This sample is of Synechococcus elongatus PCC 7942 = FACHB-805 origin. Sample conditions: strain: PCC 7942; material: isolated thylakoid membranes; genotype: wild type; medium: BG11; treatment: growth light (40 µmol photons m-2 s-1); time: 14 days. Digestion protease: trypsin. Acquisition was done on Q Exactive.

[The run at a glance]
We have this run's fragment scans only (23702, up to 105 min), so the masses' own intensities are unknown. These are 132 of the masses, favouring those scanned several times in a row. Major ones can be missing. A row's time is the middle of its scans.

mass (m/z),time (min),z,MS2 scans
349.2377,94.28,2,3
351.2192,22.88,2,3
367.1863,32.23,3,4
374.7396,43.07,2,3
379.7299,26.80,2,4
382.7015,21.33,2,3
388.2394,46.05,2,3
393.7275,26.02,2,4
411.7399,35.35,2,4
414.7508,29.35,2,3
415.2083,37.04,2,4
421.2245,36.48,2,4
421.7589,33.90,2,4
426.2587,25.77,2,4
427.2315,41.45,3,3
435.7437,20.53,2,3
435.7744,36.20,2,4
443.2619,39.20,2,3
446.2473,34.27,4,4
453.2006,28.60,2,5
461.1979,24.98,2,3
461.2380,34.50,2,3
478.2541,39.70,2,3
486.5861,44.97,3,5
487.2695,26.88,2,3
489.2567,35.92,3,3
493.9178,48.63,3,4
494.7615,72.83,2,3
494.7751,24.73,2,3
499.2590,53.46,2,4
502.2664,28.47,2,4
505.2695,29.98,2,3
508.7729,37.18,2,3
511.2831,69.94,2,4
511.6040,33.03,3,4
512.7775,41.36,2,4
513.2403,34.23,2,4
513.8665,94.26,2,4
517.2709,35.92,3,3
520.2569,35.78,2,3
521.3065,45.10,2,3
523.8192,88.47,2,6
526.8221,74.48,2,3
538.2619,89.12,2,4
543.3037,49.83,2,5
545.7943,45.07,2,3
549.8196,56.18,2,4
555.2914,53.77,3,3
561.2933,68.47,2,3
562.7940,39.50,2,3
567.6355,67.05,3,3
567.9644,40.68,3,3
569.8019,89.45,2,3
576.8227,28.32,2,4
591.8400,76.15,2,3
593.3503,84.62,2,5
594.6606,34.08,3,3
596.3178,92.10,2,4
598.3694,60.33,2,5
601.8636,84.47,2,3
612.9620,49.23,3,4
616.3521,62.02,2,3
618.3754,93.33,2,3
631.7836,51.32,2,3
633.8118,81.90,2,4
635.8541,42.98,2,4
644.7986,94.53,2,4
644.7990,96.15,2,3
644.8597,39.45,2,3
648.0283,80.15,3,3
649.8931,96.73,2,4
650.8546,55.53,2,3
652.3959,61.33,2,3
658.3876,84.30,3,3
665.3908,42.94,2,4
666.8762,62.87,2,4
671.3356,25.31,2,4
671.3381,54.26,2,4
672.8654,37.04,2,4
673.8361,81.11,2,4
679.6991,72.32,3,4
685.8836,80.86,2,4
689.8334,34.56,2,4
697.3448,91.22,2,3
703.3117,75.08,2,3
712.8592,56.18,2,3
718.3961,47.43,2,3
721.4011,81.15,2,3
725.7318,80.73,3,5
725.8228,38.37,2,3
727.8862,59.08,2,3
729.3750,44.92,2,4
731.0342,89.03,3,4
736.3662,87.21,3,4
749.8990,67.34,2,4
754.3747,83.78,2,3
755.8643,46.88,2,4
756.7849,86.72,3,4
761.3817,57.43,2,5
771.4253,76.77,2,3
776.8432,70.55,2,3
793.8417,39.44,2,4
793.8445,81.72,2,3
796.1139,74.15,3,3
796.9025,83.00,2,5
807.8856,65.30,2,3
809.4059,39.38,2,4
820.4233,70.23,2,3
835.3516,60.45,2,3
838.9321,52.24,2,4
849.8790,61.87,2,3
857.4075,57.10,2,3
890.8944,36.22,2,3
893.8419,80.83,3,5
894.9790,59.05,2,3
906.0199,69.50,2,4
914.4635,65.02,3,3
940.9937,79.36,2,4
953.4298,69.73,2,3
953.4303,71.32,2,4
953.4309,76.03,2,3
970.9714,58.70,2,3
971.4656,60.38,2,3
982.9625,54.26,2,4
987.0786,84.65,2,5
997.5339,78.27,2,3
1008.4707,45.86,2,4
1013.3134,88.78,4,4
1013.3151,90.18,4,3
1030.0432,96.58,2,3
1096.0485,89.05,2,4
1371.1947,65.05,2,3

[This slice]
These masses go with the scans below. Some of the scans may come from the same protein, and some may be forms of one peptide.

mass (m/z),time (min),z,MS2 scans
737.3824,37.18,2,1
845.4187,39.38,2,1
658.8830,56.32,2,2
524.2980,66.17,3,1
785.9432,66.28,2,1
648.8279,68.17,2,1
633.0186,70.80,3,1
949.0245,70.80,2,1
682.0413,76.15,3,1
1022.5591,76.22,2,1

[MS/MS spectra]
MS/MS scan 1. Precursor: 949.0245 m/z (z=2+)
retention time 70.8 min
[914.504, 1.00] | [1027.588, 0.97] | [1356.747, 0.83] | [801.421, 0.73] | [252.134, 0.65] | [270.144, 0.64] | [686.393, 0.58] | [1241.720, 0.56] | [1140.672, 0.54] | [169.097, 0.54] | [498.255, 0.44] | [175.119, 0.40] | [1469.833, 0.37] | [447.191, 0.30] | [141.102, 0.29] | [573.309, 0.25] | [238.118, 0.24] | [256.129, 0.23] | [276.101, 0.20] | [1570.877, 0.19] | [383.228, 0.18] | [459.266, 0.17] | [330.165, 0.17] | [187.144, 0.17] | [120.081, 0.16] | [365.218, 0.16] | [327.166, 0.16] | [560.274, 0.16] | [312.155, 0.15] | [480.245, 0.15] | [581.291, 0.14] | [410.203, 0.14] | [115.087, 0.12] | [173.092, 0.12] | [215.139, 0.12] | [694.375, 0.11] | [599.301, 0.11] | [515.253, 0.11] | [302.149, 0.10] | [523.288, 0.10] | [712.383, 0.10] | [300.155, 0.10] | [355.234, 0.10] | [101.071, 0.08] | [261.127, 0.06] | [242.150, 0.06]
Fragment ions:
- 175.119: y(1) +R
- 459.266: y(4) +GQV
- 573.309: y(5) +N
- 686.393: y(6) +I
- 801.421: y(7) +D
- 914.504: y(8) +L
- 1027.588: y(9) +L
- 1140.672: y(10) +L
- 1241.720: y(11) +T
- 1356.747: y(12) +D
- 1469.833: y(13) +L
- 1570.877: y(14) +T
- 256.129: b(3) +ASP
- 327.166: b(4) +A
- 238.118: b(3)-H2O
- 410.203: b(5)-H2O
- 523.288: b(6)-H2O
- 141.102: internal-PA-CO
- 169.097: internal-PA
- 173.092: internal-AT
- 187.144: internal-TL-CO
- 215.139: internal-TL
- 252.134: internal-PAT-H2O
- 270.144: internal-PAT
- 312.155: internal-TLD-H2O
- 330.165: internal-TLD
- 383.228: internal-PATL
- 498.255: internal-PATLD
- 599.301: internal-PATLDT
- 101.071: imm Q
Plausible peptides:
- ASPATLDTLLLDINGQVR (high)

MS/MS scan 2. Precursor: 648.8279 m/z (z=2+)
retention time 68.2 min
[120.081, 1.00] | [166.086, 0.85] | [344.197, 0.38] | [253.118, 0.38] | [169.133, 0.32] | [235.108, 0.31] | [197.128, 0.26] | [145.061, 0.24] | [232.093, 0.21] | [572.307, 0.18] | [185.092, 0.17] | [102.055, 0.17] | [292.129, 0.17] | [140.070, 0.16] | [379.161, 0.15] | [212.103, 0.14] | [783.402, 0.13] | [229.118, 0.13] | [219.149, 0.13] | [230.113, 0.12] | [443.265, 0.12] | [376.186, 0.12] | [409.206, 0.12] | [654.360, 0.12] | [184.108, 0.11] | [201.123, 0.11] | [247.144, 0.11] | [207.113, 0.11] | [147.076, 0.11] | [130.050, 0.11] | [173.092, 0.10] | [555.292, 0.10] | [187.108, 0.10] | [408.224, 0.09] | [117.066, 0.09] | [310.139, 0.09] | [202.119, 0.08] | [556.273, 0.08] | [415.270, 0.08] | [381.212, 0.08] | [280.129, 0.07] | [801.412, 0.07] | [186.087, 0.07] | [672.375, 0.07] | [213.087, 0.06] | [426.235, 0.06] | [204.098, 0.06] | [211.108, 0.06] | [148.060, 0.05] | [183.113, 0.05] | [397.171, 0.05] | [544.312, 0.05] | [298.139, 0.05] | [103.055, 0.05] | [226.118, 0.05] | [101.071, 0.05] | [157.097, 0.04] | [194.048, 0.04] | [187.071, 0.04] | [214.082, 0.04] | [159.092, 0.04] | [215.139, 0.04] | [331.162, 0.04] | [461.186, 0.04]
Fragment ions:
- 166.086: y(1) +F
- 253.118: y(2) +S
- 310.139: y(3) +G
- 397.171: y(4) +S
- 230.113: b(2) +QT
- 426.235: b(4) +PV
- 672.375: b(6) +FV
- 801.412: b(7) +E
- 235.108: y(2)-H2O
- 292.129: y(3)-H2O
- 379.161: y(4)-H2O
- 212.103: b(2)-H2O
- 213.087: b(2)-NH3
- 408.224: b(4)-H2O
- 409.206: b(4)-NH3
- 555.292: b(5)-H2O
- 556.273: b(5)-NH3
- 654.360: b(6)-H2O
- 783.402: b(7)-H2O
- 101.071: a(1)
- 202.119: a(2)
- 117.066: internal-SG-CO
- 145.061: internal-SG
- 169.133: internal-PV-CO
- 187.108: internal-VS
- 197.128: internal-PV
- 201.123: internal-VE-CO
- 211.108: internal-VE-H2O
- 214.082: internal-SGS-H2O
- 219.149: internal-VF-CO
- 229.118: internal-VE
- 232.093: internal-SGS
- 247.144: internal-VF
- 331.162: internal-VSGS
- 344.197: internal-PVF
- 376.186: internal-FVE
- 443.265: internal-PVFV
- 572.307: internal-PVFVE
- 102.055: imm E
- 120.081: imm F
Plausible peptides:
- QTPVFVEVSGSF (high)

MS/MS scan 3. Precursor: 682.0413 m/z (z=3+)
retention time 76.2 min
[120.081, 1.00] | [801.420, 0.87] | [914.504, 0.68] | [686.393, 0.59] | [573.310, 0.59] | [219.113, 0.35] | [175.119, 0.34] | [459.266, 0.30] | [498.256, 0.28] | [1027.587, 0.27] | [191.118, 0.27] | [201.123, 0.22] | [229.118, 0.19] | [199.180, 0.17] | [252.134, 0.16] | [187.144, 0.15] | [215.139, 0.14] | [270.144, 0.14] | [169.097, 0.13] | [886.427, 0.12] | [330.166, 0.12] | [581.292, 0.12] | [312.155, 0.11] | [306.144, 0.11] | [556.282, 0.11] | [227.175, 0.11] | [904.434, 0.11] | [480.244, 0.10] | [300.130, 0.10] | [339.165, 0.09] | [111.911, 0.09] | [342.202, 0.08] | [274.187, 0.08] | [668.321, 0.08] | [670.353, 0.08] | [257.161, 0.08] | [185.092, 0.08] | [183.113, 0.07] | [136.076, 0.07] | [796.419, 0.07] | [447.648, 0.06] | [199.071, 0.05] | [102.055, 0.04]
Against scan 1, the neutral mass is about 147.07 Da heavier. Recurring here: scan 1's y(1), y(4), y(5), y(6), y(7), y(8) and y(9).
Fragment ions:
- 175.119: y(1) +R
- 274.187: y(2) +V
- 459.266: y(4) +GQ
- 573.310: y(5) +N
- 686.393: y(6) +I
- 801.420: y(7) +D
- 914.504: y(8) +L
- 1027.587: y(9) +L
- 219.113: b(2) +FA
- 306.144: b(3) +S
- 904.434: b(9)
- 257.161: y(2)-NH3
- 556.282: y(5)-NH3
- 670.353: b(7)-H2O
- 886.427: b(9)-H2O
- 191.118: a(2)
- 169.097: internal-PA
- 185.092: internal-SP
- 187.144: internal-TL-CO
- 199.180: internal-LL-CO
- 201.123: internal-LD-CO
- 215.139: internal-TL
- 227.175: internal-LL
- 229.118: internal-LD
- 252.134: internal-PAT-H2O
- 270.144: internal-PAT
- 300.130: internal-NGQ
- 312.155: internal-TLD-H2O
- 330.166: internal-TLD
- 342.202: internal-LLD
- 498.256: internal-PATLD
- 120.081: imm F
Plausible peptides:
- FASPATLDTLLLDINGQVR (high)

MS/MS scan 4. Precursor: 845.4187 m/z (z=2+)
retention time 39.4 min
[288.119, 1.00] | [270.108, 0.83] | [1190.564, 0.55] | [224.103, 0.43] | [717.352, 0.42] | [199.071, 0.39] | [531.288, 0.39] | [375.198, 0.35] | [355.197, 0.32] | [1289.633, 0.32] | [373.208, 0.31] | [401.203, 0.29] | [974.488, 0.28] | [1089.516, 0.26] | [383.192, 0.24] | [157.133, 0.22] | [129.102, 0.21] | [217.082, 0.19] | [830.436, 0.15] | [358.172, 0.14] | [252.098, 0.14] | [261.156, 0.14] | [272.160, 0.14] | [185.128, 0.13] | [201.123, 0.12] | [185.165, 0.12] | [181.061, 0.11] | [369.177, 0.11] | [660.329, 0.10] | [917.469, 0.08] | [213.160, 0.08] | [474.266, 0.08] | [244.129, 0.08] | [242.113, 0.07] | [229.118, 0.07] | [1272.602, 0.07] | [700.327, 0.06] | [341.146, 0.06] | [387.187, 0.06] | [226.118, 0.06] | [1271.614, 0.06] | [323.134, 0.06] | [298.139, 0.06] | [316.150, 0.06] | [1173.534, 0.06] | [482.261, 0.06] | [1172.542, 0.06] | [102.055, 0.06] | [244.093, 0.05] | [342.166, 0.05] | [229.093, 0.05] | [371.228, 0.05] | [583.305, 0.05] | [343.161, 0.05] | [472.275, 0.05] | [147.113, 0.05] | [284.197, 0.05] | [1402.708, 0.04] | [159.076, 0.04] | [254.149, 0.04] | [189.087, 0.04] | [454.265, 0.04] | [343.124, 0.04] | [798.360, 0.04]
Fragment ions:
- 147.113: y(1) +K
- 261.156: y(2) +N
- 375.198: y(3) +N
- 474.266: y(4) +V
- 531.288: y(5) +G
- 660.329: y(6) +E
- 717.352: y(7) +G
- 830.436: y(8) +L
- 917.469: y(9) +S
- 974.488: y(10) +G
- 1089.516: y(11) +D
- 1190.564: y(12) +T
- 1289.633: y(13) +V
- 1402.708: y(14) +I
- 217.082: b(2) +ES
- 288.119: b(3) +A
- 401.203: b(4) +I
- 129.102: y(1)-H2O
- 244.129: y(2)-NH3
- 358.172: y(3)-NH3
- 700.327: y(7)-NH3
- 1173.534: y(12)-NH3
- 1271.614: y(13)-H2O
- 1272.602: y(13)-NH3
- 199.071: b(2)-H2O
- 270.108: b(3)-H2O
- 383.192: b(4)-H2O
- 482.261: b(5)-H2O
- 583.305: b(6)-H2O
- 102.055: a(1)
- 189.087: a(2)
- 373.208: a(4)
- 157.133: internal-AI-CO
- 159.076: internal-SA
- 185.128: internal-AI
- 185.165: internal-IV-CO
- 201.123: internal-VT
- 213.160: internal-IV
- 229.093: internal-NN
- 244.093: internal-GEG
- 254.149: internal-SAI-H2O
- 272.160: internal-SAI
- 284.197: internal-AIV
- 298.139: internal-VTD-H2O
- 316.150: internal-VTD
- 343.161: internal-GEGV
- 371.228: internal-SAIV
- 387.187: internal-SLGE
Plausible peptides:
- ESAIVTDGSLGEGVNNK (high)

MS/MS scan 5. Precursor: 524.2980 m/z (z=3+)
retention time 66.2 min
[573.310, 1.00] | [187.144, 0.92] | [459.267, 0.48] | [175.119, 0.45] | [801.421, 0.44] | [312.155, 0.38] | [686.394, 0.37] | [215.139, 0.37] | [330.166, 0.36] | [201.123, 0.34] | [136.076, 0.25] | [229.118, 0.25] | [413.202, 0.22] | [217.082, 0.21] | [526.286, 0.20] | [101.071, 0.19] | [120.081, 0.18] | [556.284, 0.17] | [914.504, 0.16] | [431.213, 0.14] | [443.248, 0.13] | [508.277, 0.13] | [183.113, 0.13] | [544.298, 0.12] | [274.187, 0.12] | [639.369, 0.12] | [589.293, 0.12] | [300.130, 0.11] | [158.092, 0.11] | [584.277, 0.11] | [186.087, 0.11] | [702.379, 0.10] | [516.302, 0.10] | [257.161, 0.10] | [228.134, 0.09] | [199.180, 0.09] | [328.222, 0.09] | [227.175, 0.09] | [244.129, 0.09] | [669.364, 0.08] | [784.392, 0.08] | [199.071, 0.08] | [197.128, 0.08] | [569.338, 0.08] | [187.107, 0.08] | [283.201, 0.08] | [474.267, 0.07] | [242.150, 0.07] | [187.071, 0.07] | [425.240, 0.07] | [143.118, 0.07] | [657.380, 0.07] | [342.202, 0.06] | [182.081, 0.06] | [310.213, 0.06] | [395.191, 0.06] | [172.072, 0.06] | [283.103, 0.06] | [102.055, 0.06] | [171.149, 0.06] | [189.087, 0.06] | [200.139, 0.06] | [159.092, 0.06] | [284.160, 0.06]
Against scan 1, the neutral mass is about 326.16 Da lighter. The peaks in common include scan 1's y(1), y(4), y(5), y(6), y(7) and y(8).
Fragment ions:
- 175.119: y(1) +R
- 274.187: y(2) +V
- 459.267: y(4) +GQ
- 573.310: y(5) +N
- 686.394: y(6) +I
- 801.421: y(7) +D
- 914.504: y(8) +L
- 215.139: b(2) +TL
- 330.166: b(3) +D
- 431.213: b(4) +T
- 544.298: b(5) +L
- 657.380: b(6) +L
- 158.092: y(1)-NH3
- 257.161: y(2)-NH3
- 556.284: y(5)-NH3
- 669.364: y(6)-NH3
- 784.392: y(7)-NH3
- 197.128: b(2)-H2O
- 312.155: b(3)-H2O
- 413.202: b(4)-H2O
- 526.286: b(5)-H2O
- 639.369: b(6)-H2O
- 187.144: a(2)
- 516.302: a(5)
- 172.072: internal-NG
- 186.087: internal-GQ
- 189.087: internal-DT-CO
- 199.071: internal-DT-H2O
- 199.180: internal-LL-CO
- 200.139: internal-IN-CO
- 201.123: internal-LD-CO
- 217.082: internal-DT
- 227.175: internal-LL
- 228.134: internal-IN
- 229.118: internal-LD
- 300.130: internal-NGQ
- 310.213: internal-TLL-H2O
- 328.222: internal-TLL
- 342.202: internal-LLD
- 443.248: internal-LDTL
- 101.071: imm Q
Plausible peptides:
- TLDTLLLDINGQVR (high)

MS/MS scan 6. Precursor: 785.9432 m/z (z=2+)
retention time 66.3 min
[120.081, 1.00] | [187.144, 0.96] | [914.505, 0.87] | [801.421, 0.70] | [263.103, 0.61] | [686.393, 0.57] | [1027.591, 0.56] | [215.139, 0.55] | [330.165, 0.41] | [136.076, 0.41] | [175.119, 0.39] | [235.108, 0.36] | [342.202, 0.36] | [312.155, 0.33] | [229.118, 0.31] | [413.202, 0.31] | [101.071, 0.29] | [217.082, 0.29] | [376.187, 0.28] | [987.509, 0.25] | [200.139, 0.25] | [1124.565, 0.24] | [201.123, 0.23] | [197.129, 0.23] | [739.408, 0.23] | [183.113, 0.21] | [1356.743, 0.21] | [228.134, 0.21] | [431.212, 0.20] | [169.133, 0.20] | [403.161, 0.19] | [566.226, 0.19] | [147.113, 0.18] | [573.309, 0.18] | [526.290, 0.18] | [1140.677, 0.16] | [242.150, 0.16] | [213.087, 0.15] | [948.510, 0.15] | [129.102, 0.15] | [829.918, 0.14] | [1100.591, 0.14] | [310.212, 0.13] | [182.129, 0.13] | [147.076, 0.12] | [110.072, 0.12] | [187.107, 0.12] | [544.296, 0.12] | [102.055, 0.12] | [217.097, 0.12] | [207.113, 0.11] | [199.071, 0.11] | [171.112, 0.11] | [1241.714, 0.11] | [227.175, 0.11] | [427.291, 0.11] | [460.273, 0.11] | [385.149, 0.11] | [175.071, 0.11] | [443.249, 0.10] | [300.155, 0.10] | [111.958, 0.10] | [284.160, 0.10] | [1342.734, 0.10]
Same neutral mass as scan 5, in a different charge state and at about the same time. The peaks in common include that scan's b(3), b(4), b(5), y(1), y(5), y(6), y(7) and y(8).
Fragment ions:
- 175.119: y(1) +R
- 573.309: y(5)
- 686.393: y(6) +I
- 801.421: y(7) +D
- 914.505: y(8) +L
- 1027.591: y(9) +L
- 1140.677: y(10) +L
- 1241.714: y(11) +T
- 1356.743: y(12) +D
- 215.139: b(2) +TL
- 330.165: b(3) +D
- 431.212: b(4) +T
- 544.296: b(5) +L
- 197.129: b(2)-H2O
- 312.155: b(3)-H2O
- 413.202: b(4)-H2O
- 526.290: b(5)-H2O
- 187.144: a(2)
- 199.071: internal-DT-H2O
- 200.139: internal-IN-CO
- 201.123: internal-LD-CO
- 217.082: internal-DT
- 227.175: internal-LL
- 228.134: internal-IN
- 229.118: internal-LD
- 342.202: internal-LLD
- 443.249: internal-LDTL
- 101.071: imm Q
Plausible peptides:
- TLDTLLLDINGQVR (high)

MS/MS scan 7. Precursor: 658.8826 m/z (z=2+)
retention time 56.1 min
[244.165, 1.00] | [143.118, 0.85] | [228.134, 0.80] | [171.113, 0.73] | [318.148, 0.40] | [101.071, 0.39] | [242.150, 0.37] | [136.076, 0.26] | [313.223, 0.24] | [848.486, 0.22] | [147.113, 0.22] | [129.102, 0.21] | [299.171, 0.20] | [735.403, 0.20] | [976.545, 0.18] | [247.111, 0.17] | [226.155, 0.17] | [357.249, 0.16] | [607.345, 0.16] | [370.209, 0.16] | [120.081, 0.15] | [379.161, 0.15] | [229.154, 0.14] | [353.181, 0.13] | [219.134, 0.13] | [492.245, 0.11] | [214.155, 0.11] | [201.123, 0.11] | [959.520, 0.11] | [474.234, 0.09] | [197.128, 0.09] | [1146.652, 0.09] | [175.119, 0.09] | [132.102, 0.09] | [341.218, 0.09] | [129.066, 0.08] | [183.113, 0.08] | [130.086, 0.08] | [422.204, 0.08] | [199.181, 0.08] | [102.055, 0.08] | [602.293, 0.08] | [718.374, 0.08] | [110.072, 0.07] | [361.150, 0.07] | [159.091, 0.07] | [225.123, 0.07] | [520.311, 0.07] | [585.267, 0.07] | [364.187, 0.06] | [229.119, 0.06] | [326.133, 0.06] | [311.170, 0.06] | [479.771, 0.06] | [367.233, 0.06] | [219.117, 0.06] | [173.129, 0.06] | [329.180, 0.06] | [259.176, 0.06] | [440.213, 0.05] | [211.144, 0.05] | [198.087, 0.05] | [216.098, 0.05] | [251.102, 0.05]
Fragment ions:
- 147.113: y(1) +K
- 244.165: y(2) +P
- 357.249: y(3) +L
- 520.311: y(4) +Y
- 607.345: y(5) +S
- 735.403: y(6) +Q
- 848.486: y(7) +L
- 976.545: y(8) +Q
- 1146.652: y(10) +GL
- 171.113: b(2) +VA
- 228.134: b(3) +G
- 341.218: b(4) +L
- 129.102: y(1)-H2O
- 130.086: y(1)-NH3
- 226.155: y(2)-H2O
- 718.374: y(6)-NH3
- 959.520: y(8)-NH3
- 479.771: y(8)-H2O++
- 143.118: a(2)
- 313.223: a(4)
- 129.066: internal-AG
- 198.087: internal-QS-H2O
- 211.144: internal-LP
- 214.155: internal-LQ-CO
- 216.098: internal-QS
- 242.150: internal-LQ
- 251.102: internal-SY
- 299.171: internal-GLQ
- 311.170: internal-LQS-H2O
- 329.180: internal-LQS
- 361.150: internal-QSY-H2O
- 364.187: internal-SYL
- 370.209: internal-QLQ
- 379.161: internal-QSY
- 492.245: internal-LQSY
- 101.071: imm Q
- 136.076: imm Y
Plausible peptides:
- VAGLQLQSYLPK (high)

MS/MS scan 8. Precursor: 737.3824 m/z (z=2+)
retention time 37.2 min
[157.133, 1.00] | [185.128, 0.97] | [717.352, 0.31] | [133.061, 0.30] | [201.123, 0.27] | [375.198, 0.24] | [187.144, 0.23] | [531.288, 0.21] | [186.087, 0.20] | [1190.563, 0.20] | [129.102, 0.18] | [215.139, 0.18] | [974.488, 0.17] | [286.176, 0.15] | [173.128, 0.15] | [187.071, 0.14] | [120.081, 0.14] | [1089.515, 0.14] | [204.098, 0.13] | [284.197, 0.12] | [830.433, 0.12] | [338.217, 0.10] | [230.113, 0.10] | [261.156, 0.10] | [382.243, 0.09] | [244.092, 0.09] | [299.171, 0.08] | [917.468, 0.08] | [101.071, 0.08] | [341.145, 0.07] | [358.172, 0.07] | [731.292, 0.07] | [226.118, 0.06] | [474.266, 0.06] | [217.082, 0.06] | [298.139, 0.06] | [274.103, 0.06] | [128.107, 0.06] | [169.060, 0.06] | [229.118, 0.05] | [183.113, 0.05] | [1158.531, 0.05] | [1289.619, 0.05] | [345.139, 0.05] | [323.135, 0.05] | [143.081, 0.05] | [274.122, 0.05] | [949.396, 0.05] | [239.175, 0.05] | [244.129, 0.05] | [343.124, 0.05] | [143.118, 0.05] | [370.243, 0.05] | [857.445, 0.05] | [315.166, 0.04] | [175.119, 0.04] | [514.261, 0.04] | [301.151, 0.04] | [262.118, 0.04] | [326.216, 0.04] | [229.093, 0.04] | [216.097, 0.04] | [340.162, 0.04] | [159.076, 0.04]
Compared with scan 4, this peptide measures about 216.07 Da lighter. The peaks in common include scan 4's y(4), y(5), y(7), y(8), y(9), y(10), y(11) and y(12). Shifted by that mass: scan 4's b(4) to 185.128 (b(2) here).
Fragment ions:
- 261.156: y(2) +NK
- 375.198: y(3) +N
- 474.266: y(4) +V
- 531.288: y(5) +G
- 717.352: y(7) +GE
- 830.433: y(8) +L
- 917.468: y(9) +S
- 974.488: y(10) +G
- 1089.515: y(11) +D
- 1190.563: y(12) +T
- 185.128: b(2) +AI
- 284.197: b(3) +V
- 129.102: y(1)-H2O
- 244.129: y(2)-NH3
- 358.172: y(3)-NH3
- 514.261: y(5)-NH3
- 157.133: a(2)
- 159.076: internal-GE-CO
- 169.060: internal-GE-H2O
- 173.128: internal-VT-CO
- 183.113: internal-VT-H2O
- 187.071: internal-GE
- 201.123: internal-VT
- 217.082: internal-TD
- 229.093: internal-NN
- 244.092: internal-GEG
- 274.103: internal-TDG
- 315.166: internal-GSLG
Plausible peptides:
- AIVTDGSLGEGVNNK (high)

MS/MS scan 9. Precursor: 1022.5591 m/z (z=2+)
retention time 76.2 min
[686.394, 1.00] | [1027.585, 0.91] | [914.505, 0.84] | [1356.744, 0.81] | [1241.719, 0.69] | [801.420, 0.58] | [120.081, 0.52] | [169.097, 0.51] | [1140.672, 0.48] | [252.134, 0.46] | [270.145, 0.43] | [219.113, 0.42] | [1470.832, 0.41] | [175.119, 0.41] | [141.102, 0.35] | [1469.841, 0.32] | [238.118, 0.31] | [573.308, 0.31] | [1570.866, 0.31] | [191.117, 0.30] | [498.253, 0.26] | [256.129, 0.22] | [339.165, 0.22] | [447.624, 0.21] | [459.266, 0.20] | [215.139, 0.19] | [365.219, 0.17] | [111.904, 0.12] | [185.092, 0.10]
Same neutral mass as scan 3, at another charge and at about the same time. Recurring here: scan 3's b(2), y(1), y(4), y(5), y(6), y(7), y(8) and y(9).
Fragment ions:
- 175.119: y(1) +R
- 459.266: y(4) +GQV
- 573.308: y(5) +N
- 686.394: y(6) +I
- 801.420: y(7) +D
- 914.505: y(8) +L
- 1027.585: y(9) +L
- 1140.672: y(10) +L
- 1241.719: y(11) +T
- 1356.744: y(12) +D
- 1469.841: y(13) +L
- 1570.866: y(14) +T
- 219.113: b(2) +FA
- 191.117: a(2)
- 141.102: internal-PA-CO
- 169.097: internal-PA
- 185.092: internal-SP
- 215.139: internal-TL
- 238.118: internal-ASP-H2O
- 252.134: internal-PAT-H2O
- 256.129: internal-ASP
- 270.145: internal-PAT
- 498.253: internal-PATLD
- 120.081: imm F
- 1470.832: y(13) isotope
Plausible peptides:
- FASPATLDTLLLDINGQVR (high)

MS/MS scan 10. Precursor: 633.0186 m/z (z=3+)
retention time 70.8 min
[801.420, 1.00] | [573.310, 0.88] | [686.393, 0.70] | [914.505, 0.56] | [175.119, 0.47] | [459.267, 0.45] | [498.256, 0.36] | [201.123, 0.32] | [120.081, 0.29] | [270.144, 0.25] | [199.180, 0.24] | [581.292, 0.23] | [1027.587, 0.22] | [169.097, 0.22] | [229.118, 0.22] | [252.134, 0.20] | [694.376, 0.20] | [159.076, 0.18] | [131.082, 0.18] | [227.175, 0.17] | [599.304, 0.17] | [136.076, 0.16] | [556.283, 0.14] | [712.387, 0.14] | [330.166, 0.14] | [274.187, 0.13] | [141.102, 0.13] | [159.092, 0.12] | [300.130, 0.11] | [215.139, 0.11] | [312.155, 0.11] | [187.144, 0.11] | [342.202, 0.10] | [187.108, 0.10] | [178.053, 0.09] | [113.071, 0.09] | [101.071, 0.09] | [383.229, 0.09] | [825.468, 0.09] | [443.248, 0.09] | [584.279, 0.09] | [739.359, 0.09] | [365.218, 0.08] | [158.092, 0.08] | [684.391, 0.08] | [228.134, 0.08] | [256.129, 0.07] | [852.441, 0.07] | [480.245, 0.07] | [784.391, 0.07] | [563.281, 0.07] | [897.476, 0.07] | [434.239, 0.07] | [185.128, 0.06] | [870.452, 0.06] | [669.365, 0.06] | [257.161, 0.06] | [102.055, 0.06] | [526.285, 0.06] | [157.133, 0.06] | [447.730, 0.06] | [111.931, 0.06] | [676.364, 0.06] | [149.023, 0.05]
Same neutral mass as scan 1, at another charge and at about the same time. The peaks in common include scan 1's b(3), y(1), y(4), y(5), y(6), y(7), y(8) and y(9).
Fragment ions:
- 175.119: y(1) +R
- 274.187: y(2) +V
- 459.267: y(4) +GQ
- 573.310: y(5) +N
- 686.393: y(6) +I
- 801.420: y(7) +D
- 914.505: y(8) +L
- 1027.587: y(9) +L
- 159.076: b(2) +AS
- 256.129: b(3) +P
- 870.452: b(9)
- 158.092: y(1)-NH3
- 257.161: y(2)-NH3
- 556.283: y(5)-NH3
- 669.365: y(6)-NH3
- 784.391: y(7)-NH3
- 897.476: y(8)-NH3
- 739.359: b(8)-H2O
- 852.441: b(9)-H2O
- 131.082: a(2)
- 228.134: a(3)
- 141.102: internal-PA-CO
- 169.097: internal-PA
- 187.144: internal-TL-CO
- 199.180: internal-LL-CO
- 201.123: internal-LD-CO
- 215.139: internal-TL
- 227.175: internal-LL
- 229.118: internal-LD
- 252.134: internal-PAT-H2O
- 270.144: internal-PAT
- 300.130: internal-NGQ
- 312.155: internal-TLD-H2O
- 330.166: internal-TLD
- 342.202: internal-LLD
- 383.229: internal-PATL
- 443.248: internal-LDTL
- 498.256: internal-PATLD
- 599.304: internal-PATLDT
- 101.071: imm Q
Plausible peptides:
- ASPATLDTLLLDINGQVR (high)

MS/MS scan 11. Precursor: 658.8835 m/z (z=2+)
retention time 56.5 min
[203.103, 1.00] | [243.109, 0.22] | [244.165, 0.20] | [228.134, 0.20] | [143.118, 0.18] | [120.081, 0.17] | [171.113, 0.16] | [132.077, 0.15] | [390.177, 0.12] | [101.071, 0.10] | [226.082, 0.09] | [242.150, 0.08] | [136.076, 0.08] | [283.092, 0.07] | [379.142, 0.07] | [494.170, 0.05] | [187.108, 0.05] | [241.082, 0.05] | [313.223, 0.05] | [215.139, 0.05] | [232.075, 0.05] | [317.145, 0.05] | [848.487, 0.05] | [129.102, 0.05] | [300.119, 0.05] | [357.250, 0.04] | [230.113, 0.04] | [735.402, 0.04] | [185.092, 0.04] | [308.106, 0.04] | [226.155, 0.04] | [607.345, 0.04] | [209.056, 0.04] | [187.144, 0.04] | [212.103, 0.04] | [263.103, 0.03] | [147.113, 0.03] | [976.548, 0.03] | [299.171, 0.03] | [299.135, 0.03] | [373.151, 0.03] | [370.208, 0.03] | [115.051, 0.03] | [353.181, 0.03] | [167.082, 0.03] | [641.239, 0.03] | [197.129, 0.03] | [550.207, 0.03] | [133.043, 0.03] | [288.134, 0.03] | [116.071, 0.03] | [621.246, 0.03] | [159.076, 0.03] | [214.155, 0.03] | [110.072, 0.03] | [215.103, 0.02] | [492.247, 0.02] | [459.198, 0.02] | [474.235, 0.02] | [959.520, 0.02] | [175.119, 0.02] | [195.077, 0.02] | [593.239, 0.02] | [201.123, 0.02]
Same precursor as scan 7 and at about the same time. The peaks in common include that scan's b(3), y(1), y(2), y(3), y(5), y(6), y(7) and y(8).
Fragment ions:
- 147.113: y(1) +K
- 244.165: y(2) +P
- 357.250: y(3) +L
- 607.345: y(5) +SY
- 735.402: y(6) +Q
- 848.487: y(7) +L
- 976.548: y(8) +Q
- 171.113: b(2) +VA
- 228.134: b(3) +G
- 129.102: y(1)-H2O
- 226.155: y(2)-H2O
- 959.520: y(8)-NH3
- 143.118: a(2)
- 242.150: internal-AGL
- 299.171: internal-GLQ
- 370.208: internal-QLQ
- 492.247: internal-LQSY
- 101.071: imm Q
- 136.076: imm Y
Plausible peptides:
- VAGLQLQSYLPK (high)

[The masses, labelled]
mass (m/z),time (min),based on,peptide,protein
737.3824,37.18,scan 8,AIVTDGSLGEGVNNK,Type IV pilus assembly protein PilO (Q31KD8)
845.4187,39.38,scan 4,ESAIVTDGSLGEGVNNK,Type IV pilus assembly protein PilO (Q31KD8)
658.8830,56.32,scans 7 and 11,VAGLQLQSYLPK,Type IV pilus assembly protein PilO (Q31KD8)
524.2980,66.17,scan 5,TLDTLLLDINGQVR,Type IV pilus assembly protein PilO (Q31KD8)
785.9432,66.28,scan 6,TLDTLLLDINGQVR,Type IV pilus assembly protein PilO (Q31KD8)
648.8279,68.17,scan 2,QTPVFVEVSGSF,Type IV pilus assembly protein PilO (Q31KD8)
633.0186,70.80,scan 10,ASPATLDTLLLDINGQVR,Type IV pilus assembly protein PilO (Q31KD8)
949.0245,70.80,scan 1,ASPATLDTLLLDINGQVR,Type IV pilus assembly protein PilO (Q31KD8)
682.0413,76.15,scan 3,FASPATLDTLLLDINGQVR,Type IV pilus assembly protein PilO (Q31KD8)
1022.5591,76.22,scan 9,FASPATLDTLLLDINGQVR,Type IV pilus assembly protein PilO (Q31KD8)

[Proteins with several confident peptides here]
- Scans 1, 2, 3, 4, 5, 6, 7, 8, 9, 10 and 11: 7 peptides of Type IV pilus assembly protein PilO (Synpcc7942_2451, Q31KD8). These scans cover residues 105-123, 125-153 and 156-167 of its 264 residues.